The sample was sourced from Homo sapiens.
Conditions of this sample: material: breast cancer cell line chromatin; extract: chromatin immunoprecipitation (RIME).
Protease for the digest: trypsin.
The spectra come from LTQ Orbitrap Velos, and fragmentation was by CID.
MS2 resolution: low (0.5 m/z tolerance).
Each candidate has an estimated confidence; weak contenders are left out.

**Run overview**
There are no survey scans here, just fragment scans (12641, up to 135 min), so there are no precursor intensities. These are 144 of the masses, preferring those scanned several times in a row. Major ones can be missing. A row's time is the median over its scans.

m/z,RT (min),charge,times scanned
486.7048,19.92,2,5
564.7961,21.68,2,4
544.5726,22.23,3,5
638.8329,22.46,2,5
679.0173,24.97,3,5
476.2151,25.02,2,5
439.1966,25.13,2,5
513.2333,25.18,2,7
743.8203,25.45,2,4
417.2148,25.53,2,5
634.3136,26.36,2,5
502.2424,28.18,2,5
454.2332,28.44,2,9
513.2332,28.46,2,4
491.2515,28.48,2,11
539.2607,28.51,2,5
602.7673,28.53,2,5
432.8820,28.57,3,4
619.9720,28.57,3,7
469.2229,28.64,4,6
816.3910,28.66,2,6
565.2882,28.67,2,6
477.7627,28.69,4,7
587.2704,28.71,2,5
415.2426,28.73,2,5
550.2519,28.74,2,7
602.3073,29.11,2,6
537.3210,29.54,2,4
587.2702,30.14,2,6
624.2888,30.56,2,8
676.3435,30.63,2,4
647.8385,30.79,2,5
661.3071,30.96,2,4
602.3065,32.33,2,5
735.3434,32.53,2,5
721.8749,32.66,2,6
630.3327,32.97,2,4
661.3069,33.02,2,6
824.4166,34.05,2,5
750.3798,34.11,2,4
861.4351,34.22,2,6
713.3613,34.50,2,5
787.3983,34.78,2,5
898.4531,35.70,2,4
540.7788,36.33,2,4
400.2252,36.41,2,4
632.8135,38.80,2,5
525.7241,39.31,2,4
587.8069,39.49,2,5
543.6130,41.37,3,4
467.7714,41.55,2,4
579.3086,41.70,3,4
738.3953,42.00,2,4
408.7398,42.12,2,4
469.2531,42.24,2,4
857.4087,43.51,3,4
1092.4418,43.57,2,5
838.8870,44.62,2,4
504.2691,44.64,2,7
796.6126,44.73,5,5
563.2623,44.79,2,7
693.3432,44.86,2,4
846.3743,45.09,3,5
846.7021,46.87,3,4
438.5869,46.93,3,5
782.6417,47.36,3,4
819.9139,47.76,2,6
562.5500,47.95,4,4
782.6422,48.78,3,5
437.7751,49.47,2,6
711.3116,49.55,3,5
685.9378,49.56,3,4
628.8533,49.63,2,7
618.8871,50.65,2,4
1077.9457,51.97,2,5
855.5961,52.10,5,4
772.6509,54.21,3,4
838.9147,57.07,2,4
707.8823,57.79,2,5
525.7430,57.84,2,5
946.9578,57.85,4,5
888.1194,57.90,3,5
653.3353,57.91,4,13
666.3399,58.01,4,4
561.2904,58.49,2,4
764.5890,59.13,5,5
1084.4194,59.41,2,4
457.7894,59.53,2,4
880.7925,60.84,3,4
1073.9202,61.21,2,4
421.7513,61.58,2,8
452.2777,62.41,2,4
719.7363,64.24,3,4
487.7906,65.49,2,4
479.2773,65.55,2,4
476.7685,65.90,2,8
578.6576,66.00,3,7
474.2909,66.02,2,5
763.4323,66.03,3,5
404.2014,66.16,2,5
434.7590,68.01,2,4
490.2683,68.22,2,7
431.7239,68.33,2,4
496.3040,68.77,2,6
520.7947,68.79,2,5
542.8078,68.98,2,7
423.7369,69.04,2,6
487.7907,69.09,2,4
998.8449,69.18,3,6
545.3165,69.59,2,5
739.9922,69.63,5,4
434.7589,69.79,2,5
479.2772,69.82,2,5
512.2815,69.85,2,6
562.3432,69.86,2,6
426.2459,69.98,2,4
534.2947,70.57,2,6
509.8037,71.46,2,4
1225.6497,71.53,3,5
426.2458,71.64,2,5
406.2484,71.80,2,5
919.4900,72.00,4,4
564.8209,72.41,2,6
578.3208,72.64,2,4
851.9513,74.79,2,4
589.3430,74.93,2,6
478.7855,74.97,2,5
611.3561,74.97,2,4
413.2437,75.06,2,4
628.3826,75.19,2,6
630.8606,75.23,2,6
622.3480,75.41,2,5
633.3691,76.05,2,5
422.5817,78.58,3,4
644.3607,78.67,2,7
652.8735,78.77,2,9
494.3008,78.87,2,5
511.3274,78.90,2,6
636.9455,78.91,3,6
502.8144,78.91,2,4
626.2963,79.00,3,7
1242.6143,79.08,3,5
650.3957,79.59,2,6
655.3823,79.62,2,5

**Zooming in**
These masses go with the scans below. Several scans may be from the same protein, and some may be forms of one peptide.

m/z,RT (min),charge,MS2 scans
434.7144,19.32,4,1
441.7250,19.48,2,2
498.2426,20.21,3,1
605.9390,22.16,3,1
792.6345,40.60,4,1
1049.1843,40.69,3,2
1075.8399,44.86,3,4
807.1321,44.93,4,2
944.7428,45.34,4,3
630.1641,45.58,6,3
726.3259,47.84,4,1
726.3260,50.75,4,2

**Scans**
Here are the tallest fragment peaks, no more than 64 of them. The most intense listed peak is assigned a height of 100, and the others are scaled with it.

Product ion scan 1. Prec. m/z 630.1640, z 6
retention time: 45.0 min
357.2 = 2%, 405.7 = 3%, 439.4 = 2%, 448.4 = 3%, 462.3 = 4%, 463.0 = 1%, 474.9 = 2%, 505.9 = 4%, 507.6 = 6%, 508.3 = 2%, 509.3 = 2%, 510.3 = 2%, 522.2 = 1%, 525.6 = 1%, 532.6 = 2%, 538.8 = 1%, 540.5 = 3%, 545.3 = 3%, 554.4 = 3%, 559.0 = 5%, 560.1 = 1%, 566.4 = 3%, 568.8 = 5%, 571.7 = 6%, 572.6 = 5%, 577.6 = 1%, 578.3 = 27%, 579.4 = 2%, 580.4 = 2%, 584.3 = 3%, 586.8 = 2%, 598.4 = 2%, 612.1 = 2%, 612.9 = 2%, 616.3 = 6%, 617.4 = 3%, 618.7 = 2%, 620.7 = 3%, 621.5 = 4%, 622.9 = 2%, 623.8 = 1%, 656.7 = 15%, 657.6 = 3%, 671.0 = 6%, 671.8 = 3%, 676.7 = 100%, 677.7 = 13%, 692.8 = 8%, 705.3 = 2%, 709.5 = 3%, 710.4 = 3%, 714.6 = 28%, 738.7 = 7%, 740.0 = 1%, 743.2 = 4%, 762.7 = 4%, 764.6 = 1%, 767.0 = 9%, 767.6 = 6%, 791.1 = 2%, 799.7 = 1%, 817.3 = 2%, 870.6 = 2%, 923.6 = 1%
Peak identities: [(545.3, "b6"), (616.3, "b7"), (617.4, "b7 13C"), (676.7, "y19+++")]
Peptide candidates:
#1 TPASSTAPPISSGPGALASVPASHPAHGLAPHESQLHLK (prob. 0.90)

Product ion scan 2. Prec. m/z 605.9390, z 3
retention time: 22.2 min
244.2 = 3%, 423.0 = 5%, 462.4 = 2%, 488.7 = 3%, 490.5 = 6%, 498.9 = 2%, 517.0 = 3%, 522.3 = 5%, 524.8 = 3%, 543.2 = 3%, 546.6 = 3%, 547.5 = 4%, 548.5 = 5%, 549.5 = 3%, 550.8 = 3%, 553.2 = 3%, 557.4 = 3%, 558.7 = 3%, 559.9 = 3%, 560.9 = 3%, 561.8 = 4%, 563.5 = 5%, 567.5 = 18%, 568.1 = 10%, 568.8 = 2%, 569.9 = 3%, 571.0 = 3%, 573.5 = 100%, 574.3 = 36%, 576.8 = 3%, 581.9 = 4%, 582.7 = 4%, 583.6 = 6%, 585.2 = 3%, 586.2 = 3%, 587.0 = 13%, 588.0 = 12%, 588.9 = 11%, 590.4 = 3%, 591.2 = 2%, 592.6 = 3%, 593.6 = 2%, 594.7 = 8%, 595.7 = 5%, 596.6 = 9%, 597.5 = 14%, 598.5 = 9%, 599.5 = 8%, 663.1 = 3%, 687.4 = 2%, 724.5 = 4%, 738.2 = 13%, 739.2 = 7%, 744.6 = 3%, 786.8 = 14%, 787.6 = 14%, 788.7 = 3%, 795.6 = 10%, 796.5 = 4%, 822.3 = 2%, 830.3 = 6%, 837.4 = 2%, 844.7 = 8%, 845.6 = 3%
Peak identities: [(244.2, "b2"), (462.4, "b10-H3PO4++"), (522.3, "y4"), (573.5, "p-H3PO4+++"), (738.2, "y14++ or y15-H3PO4++"), (786.8, "y15++"), (795.6, "y7 or y16-H3PO4++"), (837.4, "b8"), (844.7, "y16++")]
Peptide candidates:
#1 KDPSGAS(ph)NPSADSPLHR (prob. 0.60)
#2 KDPS(ph)GASNPSADSPLHR (prob. 0.20)
#3 KDPSGASNPSADS(ph)PLHR (prob. 0.10)
#4 KDPSGASNPS(ph)ADSPLHR (prob. 0.05)

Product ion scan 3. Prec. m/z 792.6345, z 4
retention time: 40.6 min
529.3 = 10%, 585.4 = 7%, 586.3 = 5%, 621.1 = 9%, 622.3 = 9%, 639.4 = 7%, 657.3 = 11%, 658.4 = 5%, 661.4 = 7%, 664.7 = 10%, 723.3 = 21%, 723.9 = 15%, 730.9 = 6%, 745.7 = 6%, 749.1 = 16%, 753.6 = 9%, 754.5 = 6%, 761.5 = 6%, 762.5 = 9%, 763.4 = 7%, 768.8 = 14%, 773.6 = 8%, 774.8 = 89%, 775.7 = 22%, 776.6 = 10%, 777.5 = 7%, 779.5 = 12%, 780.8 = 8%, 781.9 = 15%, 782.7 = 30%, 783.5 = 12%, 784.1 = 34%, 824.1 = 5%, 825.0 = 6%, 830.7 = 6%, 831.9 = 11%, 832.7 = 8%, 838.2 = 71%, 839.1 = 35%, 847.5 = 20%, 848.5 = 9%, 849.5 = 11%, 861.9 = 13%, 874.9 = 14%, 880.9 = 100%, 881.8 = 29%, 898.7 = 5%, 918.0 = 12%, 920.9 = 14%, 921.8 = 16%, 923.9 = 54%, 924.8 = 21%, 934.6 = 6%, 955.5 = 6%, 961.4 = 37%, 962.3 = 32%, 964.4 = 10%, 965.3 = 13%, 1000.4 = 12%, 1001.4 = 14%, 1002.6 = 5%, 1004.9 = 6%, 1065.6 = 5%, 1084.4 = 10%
Peak identities: nothing assigned
Peptide candidates: none found

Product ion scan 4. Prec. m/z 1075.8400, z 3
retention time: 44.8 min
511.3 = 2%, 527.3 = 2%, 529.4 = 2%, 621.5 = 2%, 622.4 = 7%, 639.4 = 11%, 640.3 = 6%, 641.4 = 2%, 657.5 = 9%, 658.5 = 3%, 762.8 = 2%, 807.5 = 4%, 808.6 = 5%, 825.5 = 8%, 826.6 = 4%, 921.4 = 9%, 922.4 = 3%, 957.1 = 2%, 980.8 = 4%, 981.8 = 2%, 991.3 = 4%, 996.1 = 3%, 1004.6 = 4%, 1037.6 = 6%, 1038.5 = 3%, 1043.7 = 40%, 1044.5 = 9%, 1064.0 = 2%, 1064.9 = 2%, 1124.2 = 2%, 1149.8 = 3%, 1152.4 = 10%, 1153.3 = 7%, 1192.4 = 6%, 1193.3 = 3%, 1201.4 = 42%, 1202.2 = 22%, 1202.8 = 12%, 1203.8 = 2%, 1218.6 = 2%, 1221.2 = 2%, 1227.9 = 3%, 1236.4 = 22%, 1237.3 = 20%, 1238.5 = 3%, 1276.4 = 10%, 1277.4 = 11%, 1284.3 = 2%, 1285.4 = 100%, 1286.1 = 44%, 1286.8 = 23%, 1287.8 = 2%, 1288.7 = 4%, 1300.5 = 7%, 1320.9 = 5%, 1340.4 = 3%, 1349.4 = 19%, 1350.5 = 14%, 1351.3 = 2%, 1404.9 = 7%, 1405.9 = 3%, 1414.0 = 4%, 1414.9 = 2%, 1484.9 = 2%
Peak identities: [(639.4, "b7-H2O"), (657.5, "b7"), (658.5, "b7 13C"), (825.5, "b9"), (826.6, "b9 13C"), (921.4, "y19++"), (980.8, "y31+++"), (991.3, "y21-H3PO4++"), (1004.6, "y20++"), (1149.8, "y13"), (1152.4, "y25-H3PO4++ or y24++"), (1201.4, "y25++"), (1218.6, "b14"), (1227.9, "y26-H2O++"), (1236.4, "y27-H3PO4++ or y26++"), (1276.4, "y27-H2O++"), (1285.4, "y27++"), (1286.8, "y14"), (1300.5, "y29-H3PO4++"), (1320.9, "y28++"), (1349.4, "y29++"), (1404.9, "y30-H2O++"), (1414.0, "y30++")]
Peptide candidates:
#1 TGQLEGAPAPGPAAS(ph)PQTLDHSGATATGGASELK (prob. 0.85)
#2 TGQLEGAPAPGPAASPQTLDHSGATATGGAS(ph)ELK (prob. 0.05)

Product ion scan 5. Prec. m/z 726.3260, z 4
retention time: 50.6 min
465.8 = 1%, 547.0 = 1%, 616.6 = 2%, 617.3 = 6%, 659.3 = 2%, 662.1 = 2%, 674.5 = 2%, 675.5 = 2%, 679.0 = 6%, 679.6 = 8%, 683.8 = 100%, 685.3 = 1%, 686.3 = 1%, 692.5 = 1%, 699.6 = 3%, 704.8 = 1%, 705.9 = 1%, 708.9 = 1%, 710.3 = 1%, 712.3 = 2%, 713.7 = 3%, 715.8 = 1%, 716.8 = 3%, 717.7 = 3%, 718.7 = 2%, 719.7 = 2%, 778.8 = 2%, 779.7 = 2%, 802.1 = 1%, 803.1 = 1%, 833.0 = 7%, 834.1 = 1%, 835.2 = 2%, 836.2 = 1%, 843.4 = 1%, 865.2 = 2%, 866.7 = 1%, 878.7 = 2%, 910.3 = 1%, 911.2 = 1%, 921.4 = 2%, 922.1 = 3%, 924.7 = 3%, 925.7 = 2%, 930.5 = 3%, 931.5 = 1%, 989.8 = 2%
Peak identities: [(924.7, "y16++"), (930.5, "y8"), (931.5, "y8 13C")]
Peptide candidates:
#1 GDPHYSFNHPFSINN(deam)LMSSSEQQHK (prob. 0.30)
#2 GDPHYSFNHPFSIN(deam)NLMSSSEQQHK (prob. 0.30)
#3 GDPHYSFN(deam)HPFSINNLMSSSEQQHK (prob. 0.20)

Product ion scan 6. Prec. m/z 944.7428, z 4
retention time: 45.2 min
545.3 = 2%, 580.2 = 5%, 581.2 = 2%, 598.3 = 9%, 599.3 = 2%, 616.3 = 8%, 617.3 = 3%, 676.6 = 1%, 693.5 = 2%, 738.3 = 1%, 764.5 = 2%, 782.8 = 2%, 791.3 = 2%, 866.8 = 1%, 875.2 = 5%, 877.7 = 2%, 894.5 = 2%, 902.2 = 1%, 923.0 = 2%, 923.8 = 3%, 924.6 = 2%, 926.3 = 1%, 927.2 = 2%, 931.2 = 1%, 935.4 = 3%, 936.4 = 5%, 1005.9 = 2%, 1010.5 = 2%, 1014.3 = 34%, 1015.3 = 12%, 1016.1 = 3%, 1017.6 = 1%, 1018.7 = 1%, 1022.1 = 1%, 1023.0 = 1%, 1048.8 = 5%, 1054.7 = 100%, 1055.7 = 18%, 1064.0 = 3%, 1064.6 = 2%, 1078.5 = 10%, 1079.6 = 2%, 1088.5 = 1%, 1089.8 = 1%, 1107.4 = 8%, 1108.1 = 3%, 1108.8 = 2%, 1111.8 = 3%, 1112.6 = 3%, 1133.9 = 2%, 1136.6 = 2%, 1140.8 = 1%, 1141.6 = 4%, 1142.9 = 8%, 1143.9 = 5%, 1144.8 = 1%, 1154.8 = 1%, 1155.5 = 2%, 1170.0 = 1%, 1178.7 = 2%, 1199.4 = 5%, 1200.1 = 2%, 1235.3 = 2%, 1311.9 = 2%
Peak identities: [(598.3, "b7-H2O"), (599.3, "b7-H2O 13C"), (616.3, "b7"), (617.3, "b7 13C"), (1014.3, "y19++"), (1107.4, "y21++"), (1141.6, "y10-H2O"), (1142.9, "y22++"), (1199.4, "y23++")]
Peptide candidates:
#1 TPASSTAPPISSGPGALASVPASHPAHGLAPHESQLHLK (prob. 0.99)

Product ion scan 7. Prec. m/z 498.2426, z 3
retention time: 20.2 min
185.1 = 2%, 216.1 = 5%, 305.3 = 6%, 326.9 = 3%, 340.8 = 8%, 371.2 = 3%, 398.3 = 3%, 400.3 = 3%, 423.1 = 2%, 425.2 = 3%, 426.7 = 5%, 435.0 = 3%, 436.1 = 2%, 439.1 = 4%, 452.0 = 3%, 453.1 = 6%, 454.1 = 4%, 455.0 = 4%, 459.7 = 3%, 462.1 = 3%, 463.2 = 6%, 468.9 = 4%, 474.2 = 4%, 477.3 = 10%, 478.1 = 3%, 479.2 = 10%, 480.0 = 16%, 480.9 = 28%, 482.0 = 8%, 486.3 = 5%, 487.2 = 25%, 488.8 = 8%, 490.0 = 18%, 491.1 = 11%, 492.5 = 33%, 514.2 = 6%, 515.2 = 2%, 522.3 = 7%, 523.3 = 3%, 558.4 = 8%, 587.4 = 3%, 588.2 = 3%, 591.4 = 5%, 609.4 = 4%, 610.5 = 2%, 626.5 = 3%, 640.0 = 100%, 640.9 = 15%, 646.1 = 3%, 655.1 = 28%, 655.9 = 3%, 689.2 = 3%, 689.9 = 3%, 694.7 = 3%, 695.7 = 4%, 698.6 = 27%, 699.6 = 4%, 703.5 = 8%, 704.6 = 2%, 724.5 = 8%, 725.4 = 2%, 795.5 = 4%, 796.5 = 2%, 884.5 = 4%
Peak identities: [(185.1, "b2"), (398.3, "y7++"), (400.3, "b5"), (425.2, "y3"), (477.3, "b11-H2O++"), (492.5, "p-H2O+++"), (514.2, "b6"), (515.2, "b6 13C"), (522.3, "y4"), (523.3, "y4 13C"), (609.4, "y5"), (626.5, "y12++"), (655.1, "y13++"), (698.6, "y14++"), (724.5, "y6"), (725.4, "y6 13C"), (795.5, "y7"), (796.5, "y7 13C"), (884.5, "b10")]
Peptide candidates:
#1 PSGASNPSADSPLHR (prob. 0.99)

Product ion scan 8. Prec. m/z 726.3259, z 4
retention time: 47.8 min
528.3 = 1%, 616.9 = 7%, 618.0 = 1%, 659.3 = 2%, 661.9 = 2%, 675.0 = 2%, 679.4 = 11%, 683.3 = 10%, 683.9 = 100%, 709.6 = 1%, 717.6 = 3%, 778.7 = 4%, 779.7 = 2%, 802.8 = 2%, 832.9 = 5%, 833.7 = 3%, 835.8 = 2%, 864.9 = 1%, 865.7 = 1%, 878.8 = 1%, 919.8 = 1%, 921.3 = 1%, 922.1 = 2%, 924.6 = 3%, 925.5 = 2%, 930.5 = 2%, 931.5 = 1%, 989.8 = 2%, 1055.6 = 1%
Peak identities: [(616.9, "y16+++"), (778.7, "y20+++"), (832.9, "y21+++"), (924.6, "y16++"), (930.5, "y8"), (931.5, "y8 13C")]
Peptide candidates:
#1 GDPHYSFNHPFSINN(deam)LMSSSEQQHK (prob. 0.35)
#2 GDPHYSFNHPFSIN(deam)NLMSSSEQQHK (prob. 0.35)
#3 GDPHYSFN(deam)HPFSINNLMSSSEQQHK (prob. 0.10)

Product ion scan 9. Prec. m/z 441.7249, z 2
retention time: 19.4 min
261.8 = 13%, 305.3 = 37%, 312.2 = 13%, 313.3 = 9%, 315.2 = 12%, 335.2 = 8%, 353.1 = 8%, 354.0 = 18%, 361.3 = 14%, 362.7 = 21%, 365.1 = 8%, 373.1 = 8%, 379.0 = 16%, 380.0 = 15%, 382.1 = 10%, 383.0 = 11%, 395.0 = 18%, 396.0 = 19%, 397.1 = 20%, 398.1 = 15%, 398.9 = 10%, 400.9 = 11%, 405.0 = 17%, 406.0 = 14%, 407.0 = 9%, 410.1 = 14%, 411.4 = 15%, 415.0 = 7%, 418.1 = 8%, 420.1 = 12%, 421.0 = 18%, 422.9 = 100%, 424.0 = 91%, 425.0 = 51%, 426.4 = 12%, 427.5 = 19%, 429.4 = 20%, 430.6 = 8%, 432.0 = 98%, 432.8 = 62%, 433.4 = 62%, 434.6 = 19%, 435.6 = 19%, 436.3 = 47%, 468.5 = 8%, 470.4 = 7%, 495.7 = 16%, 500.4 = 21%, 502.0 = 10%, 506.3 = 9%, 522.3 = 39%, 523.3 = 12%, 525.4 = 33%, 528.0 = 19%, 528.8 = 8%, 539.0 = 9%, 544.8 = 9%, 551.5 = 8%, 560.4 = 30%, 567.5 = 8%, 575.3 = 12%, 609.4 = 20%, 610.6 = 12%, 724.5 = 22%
Against scan 7, the neutral mass is about 610.27 Da lighter. Shared peaks include that scan's y4, y5 and y6.
Peak identities: [(305.3, "y5++"), (312.2, "y2"), (361.3, "b4"), (522.3, "y4"), (523.3, "y4 13C"), (609.4, "y5"), (724.5, "y6")]
Peptide candidates:
#1 SADSPLHR (prob. 0.98)

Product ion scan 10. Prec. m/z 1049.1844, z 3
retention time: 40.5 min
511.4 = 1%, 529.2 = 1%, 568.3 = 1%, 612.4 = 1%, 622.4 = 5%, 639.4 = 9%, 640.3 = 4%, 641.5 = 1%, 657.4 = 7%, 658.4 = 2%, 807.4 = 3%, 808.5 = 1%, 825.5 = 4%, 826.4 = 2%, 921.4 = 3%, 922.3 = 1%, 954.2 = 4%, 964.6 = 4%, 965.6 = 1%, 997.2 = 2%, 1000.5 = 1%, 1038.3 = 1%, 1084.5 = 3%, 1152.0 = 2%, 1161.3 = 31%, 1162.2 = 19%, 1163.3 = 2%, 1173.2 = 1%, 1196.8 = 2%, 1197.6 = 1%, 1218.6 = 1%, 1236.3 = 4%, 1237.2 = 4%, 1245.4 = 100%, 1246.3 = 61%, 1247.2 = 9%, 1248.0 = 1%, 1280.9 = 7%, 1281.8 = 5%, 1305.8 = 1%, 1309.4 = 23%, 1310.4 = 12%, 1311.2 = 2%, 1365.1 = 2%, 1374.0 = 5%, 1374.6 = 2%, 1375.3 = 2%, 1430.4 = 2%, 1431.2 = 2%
Against scan 4, this peptide measures about 79.97 Da lighter. Recurring here: that scan's b7 and b9. Moved by the same mass, divided by the ion's charge: scan 4's y20++ to 964.6, y25++ to 1161.3, y27++ to 1245.4, y28++ to 1280.9, y29++ to 1309.4.
Peak identities: [(639.4, "b7-H2O"), (657.4, "b7"), (658.4, "b7 13C"), (825.5, "b9"), (826.4, "b9 13C"), (964.6, "y20++"), (1084.5, "y23++"), (1161.3, "y25++"), (1236.3, "y27-H2O++"), (1245.4, "y27++"), (1280.9, "y28++"), (1309.4, "y29++"), (1374.0, "y30++")]
Peptide candidates:
#1 TGQLEGAPAPGPAASPQTLDHSGATATGGASELK (prob. 0.90)

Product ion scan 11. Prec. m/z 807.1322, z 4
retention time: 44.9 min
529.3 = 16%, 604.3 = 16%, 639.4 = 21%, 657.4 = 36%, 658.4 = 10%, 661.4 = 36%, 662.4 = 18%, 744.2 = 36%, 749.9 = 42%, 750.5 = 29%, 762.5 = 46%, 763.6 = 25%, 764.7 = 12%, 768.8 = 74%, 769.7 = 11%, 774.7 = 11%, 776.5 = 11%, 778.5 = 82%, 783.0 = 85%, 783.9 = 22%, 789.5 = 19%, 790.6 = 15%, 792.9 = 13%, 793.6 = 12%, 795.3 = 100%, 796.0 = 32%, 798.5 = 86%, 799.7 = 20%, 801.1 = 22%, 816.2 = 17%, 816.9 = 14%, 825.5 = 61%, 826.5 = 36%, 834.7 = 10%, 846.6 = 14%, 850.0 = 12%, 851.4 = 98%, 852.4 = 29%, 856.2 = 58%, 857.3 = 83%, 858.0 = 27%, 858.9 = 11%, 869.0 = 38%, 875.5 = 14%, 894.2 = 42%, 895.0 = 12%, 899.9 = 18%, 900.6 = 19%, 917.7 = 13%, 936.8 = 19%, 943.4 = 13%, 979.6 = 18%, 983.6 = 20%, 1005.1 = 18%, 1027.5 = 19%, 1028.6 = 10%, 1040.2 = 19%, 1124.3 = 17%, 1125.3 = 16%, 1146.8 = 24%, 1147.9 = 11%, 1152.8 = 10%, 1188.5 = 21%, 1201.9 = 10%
Against scan 10, the neutral mass is about 79.97 Da heavier. The peaks in common include that scan's b7 and b9. Shifted by that mass, divided by the ion's charge: scan 10's y23++ to 1124.3.
Peak identities: [(529.3, "b5"), (604.3, "y6"), (639.4, "b7-H2O"), (657.4, "b7"), (658.4, "b7 13C"), (661.4, "y7"), (662.4, "y7 13C"), (749.9, "y23+++"), (762.5, "y8"), (763.6, "y8 13C"), (768.8, "y24+++ or y25-H3PO4+++"), (783.0, "p-H3PO4++++"), (825.5, "b9"), (826.5, "b9 13C"), (857.3, "y27+++"), (979.6, "b11"), (1040.2, "y21++"), (1124.3, "y23++"), (1146.8, "b24++"), (1152.8, "y24++")]
Peptide candidates:
#1 TGQLEGAPAPGPAAS(ph)PQTLDHSGATATGGASELK (prob. 0.75)

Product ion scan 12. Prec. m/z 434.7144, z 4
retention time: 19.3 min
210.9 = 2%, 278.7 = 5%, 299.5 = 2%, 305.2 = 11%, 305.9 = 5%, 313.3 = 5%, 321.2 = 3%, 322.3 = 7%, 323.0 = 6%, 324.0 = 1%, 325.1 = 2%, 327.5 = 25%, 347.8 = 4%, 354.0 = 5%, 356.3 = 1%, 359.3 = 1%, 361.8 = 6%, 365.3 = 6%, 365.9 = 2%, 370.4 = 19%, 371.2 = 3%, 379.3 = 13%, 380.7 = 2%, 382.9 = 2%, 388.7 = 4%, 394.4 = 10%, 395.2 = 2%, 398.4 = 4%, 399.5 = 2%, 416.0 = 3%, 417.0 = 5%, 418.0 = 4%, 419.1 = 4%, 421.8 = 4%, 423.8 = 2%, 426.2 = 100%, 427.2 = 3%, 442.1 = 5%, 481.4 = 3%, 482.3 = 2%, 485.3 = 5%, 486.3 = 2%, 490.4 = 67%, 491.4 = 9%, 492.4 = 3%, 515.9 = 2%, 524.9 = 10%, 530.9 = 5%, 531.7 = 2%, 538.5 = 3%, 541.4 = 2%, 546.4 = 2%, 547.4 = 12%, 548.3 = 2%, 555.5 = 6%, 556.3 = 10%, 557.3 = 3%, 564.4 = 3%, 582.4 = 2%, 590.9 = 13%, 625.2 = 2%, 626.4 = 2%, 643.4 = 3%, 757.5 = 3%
Peak identities: [(305.2, "y5++"), (327.5, "y9+++"), (370.4, "b8-H2O++"), (379.3, "b8++"), (394.4, "y11+++"), (485.3, "b5"), (490.4, "y9++"), (547.4, "y10++"), (556.3, "b6"), (557.3, "b6 13C"), (590.9, "y11++"), (643.4, "b7"), (757.5, "b8")]
Peptide candidates:
#1 KDPSGASNPSADSPLHR (prob. 0.90)

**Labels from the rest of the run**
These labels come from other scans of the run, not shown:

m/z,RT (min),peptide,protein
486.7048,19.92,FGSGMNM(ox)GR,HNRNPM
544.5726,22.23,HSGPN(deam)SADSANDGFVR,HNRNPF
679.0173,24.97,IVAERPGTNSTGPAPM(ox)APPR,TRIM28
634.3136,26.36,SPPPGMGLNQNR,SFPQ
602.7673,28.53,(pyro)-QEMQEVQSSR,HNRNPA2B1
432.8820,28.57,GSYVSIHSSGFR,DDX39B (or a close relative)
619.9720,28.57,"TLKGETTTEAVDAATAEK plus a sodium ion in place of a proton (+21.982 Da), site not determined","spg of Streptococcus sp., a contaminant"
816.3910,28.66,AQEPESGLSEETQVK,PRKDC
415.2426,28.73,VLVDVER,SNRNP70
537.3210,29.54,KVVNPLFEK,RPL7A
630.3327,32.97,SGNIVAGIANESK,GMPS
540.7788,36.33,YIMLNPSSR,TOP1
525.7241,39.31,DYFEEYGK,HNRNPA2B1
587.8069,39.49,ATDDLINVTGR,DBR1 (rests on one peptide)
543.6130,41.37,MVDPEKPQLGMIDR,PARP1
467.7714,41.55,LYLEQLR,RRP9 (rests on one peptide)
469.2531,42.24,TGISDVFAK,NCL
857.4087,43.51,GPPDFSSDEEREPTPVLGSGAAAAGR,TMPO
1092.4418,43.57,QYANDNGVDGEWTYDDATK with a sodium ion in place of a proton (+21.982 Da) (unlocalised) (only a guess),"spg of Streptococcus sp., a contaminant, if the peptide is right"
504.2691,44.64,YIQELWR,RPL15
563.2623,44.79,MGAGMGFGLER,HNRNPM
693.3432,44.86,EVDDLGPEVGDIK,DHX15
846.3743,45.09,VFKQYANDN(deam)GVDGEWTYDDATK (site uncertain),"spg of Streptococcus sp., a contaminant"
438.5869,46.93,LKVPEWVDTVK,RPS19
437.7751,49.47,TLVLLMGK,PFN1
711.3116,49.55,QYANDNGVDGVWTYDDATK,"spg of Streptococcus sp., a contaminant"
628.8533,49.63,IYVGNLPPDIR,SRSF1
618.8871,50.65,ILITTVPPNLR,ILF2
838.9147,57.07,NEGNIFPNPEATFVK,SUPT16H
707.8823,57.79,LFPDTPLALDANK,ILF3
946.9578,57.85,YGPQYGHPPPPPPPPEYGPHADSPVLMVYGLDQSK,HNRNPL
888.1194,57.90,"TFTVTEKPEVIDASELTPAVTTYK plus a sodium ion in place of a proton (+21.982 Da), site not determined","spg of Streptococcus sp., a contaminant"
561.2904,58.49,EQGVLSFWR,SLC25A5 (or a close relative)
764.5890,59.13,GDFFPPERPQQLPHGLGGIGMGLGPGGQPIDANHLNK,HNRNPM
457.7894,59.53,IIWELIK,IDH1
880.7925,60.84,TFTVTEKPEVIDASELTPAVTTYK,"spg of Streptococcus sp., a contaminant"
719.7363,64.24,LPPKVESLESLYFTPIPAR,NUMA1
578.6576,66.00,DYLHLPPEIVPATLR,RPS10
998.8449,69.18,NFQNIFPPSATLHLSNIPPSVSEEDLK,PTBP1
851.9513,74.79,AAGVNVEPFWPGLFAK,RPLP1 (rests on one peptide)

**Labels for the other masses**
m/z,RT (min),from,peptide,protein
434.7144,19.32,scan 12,KDPSGASNPSADSPLHR,FOXA1
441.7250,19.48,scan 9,SADSPLHR,FOXA1
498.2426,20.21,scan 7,PSGASNPSADSPLHR,FOXA1
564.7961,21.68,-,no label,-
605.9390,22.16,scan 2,KDPSGAS(ph)NPSADSPLHR (site uncertain),FOXA1
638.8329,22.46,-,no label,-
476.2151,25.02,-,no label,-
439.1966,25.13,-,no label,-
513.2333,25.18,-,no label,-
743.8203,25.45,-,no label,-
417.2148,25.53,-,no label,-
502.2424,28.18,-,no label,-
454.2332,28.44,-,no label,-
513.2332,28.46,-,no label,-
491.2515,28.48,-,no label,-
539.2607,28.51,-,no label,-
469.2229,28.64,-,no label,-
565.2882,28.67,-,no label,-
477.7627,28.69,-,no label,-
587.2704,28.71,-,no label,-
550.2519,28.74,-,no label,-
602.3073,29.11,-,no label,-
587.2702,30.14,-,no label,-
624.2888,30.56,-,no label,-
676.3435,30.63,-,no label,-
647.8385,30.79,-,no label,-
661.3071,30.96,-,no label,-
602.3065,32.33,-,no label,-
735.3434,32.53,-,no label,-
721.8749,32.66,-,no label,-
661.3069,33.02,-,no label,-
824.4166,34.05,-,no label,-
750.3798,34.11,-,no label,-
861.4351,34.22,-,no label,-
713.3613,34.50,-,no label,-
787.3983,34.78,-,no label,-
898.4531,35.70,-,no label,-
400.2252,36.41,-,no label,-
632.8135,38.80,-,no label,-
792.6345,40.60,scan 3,no label,-
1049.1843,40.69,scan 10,TGQLEGAPAPGPAASPQTLDHSGATATGGASELK,FOXA1
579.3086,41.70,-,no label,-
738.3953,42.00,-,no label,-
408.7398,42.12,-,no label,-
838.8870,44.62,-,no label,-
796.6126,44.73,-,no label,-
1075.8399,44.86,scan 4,TGQLEGAPAPGPAAS(ph)PQTLDHSGATATGGASELK (site uncertain),FOXA1
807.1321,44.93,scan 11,TGQLEGAPAPGPAAS(ph)PQTLDHSGATATGGASELK (uncertain),"FOXA1, if the peptide is right"
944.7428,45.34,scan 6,TPASSTAPPISSGPGALASVPASHPAHGLAPHESQLHLK,FOXA1
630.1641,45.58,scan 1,TPASSTAPPISSGPGALASVPASHPAHGLAPHESQLHLK,FOXA1
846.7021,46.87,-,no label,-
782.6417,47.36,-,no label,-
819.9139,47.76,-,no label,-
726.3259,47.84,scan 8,GDPHYSFNHPFSINN(deam)LMSSSEQQHK (only a guess),"FOXA1, if the peptide is right"
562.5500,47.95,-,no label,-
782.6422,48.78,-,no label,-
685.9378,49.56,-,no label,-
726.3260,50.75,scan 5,GDPHYSFNHPFSINN(deam)LMSSSEQQHK (only a guess),"FOXA1, if the peptide is right"
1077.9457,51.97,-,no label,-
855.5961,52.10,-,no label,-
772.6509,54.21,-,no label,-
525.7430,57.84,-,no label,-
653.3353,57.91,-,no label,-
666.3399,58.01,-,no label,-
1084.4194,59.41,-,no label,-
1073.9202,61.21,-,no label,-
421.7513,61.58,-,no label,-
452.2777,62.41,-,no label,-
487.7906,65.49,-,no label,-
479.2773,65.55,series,"probably a PEG-type polymer or detergent, one of a series with steps of C2H4O",-
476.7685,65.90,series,"probably a PEG-type polymer or detergent, one of a series with steps of C2H4O",-
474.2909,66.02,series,"probably a PEG-type polymer or detergent, one of a series with steps of C2H4O",-
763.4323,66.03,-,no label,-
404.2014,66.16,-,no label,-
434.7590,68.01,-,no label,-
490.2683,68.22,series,"probably a PEG-type polymer or detergent, one of a series with steps of C2H4O",-
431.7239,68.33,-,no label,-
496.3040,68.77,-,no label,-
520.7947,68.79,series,"probably a PEG-type polymer or detergent, one of a series with steps of C2H4O",-
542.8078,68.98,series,"probably a PEG-type polymer or detergent, one of a series with steps of C2H4O",-
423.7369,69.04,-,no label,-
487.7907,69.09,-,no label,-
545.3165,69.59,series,"probably a PEG-type polymer or detergent, one of a series with steps of C2H4O",-
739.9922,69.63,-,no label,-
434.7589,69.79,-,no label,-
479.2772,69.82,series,"probably a PEG-type polymer or detergent, one of a series with steps of C2H4O",-
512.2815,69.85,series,"probably a PEG-type polymer or detergent, one of a series with steps of C2H4O",-
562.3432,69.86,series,"probably a PEG-type polymer or detergent, one of a series with steps of C2H4O",-
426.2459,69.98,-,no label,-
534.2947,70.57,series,"probably a PEG-type polymer or detergent, one of a series with steps of C2H4O",-
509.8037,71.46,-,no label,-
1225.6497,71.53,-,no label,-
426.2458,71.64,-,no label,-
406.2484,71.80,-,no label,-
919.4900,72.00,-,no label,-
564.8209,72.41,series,"probably a PEG-type polymer or detergent, one of a series with steps of C2H4O",-
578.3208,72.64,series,"probably a PEG-type polymer or detergent, one of a series with steps of C2H4O",-
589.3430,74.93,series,"probably a PEG-type polymer or detergent, one of a series with steps of C2H4O",-
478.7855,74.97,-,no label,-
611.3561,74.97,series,"probably a PEG-type polymer or detergent, one of a series with steps of C2H4O",-
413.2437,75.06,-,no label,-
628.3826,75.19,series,"probably a PEG-type polymer or detergent, one of a series with steps of C2H4O",-
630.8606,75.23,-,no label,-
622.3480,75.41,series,"probably a PEG-type polymer or detergent, one of a series with steps of C2H4O",-
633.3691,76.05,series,"probably a PEG-type polymer or detergent, one of a series with steps of C2H4O",-
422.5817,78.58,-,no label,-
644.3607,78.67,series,"probably a PEG-type polymer or detergent, one of a series with steps of C2H4O",-
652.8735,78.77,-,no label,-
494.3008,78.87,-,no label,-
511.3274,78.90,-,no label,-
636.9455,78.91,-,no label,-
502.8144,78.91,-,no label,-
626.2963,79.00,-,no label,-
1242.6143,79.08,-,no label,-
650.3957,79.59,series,"probably a PEG-type polymer or detergent, one of a series with steps of C2H4O",-
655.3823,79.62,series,"probably a PEG-type polymer or detergent, one of a series with steps of C2H4O",-

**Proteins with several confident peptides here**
- Scans 1, 2, 4, 6, 7, 9, 10 and 12: 5 peptides of Hepatocyte nuclear factor 3-alpha (FOXA1, P55317). These scans cover residues 295-311 and 317-389 of its 472 residues. Scans 5, 8 and 11 may belong here too.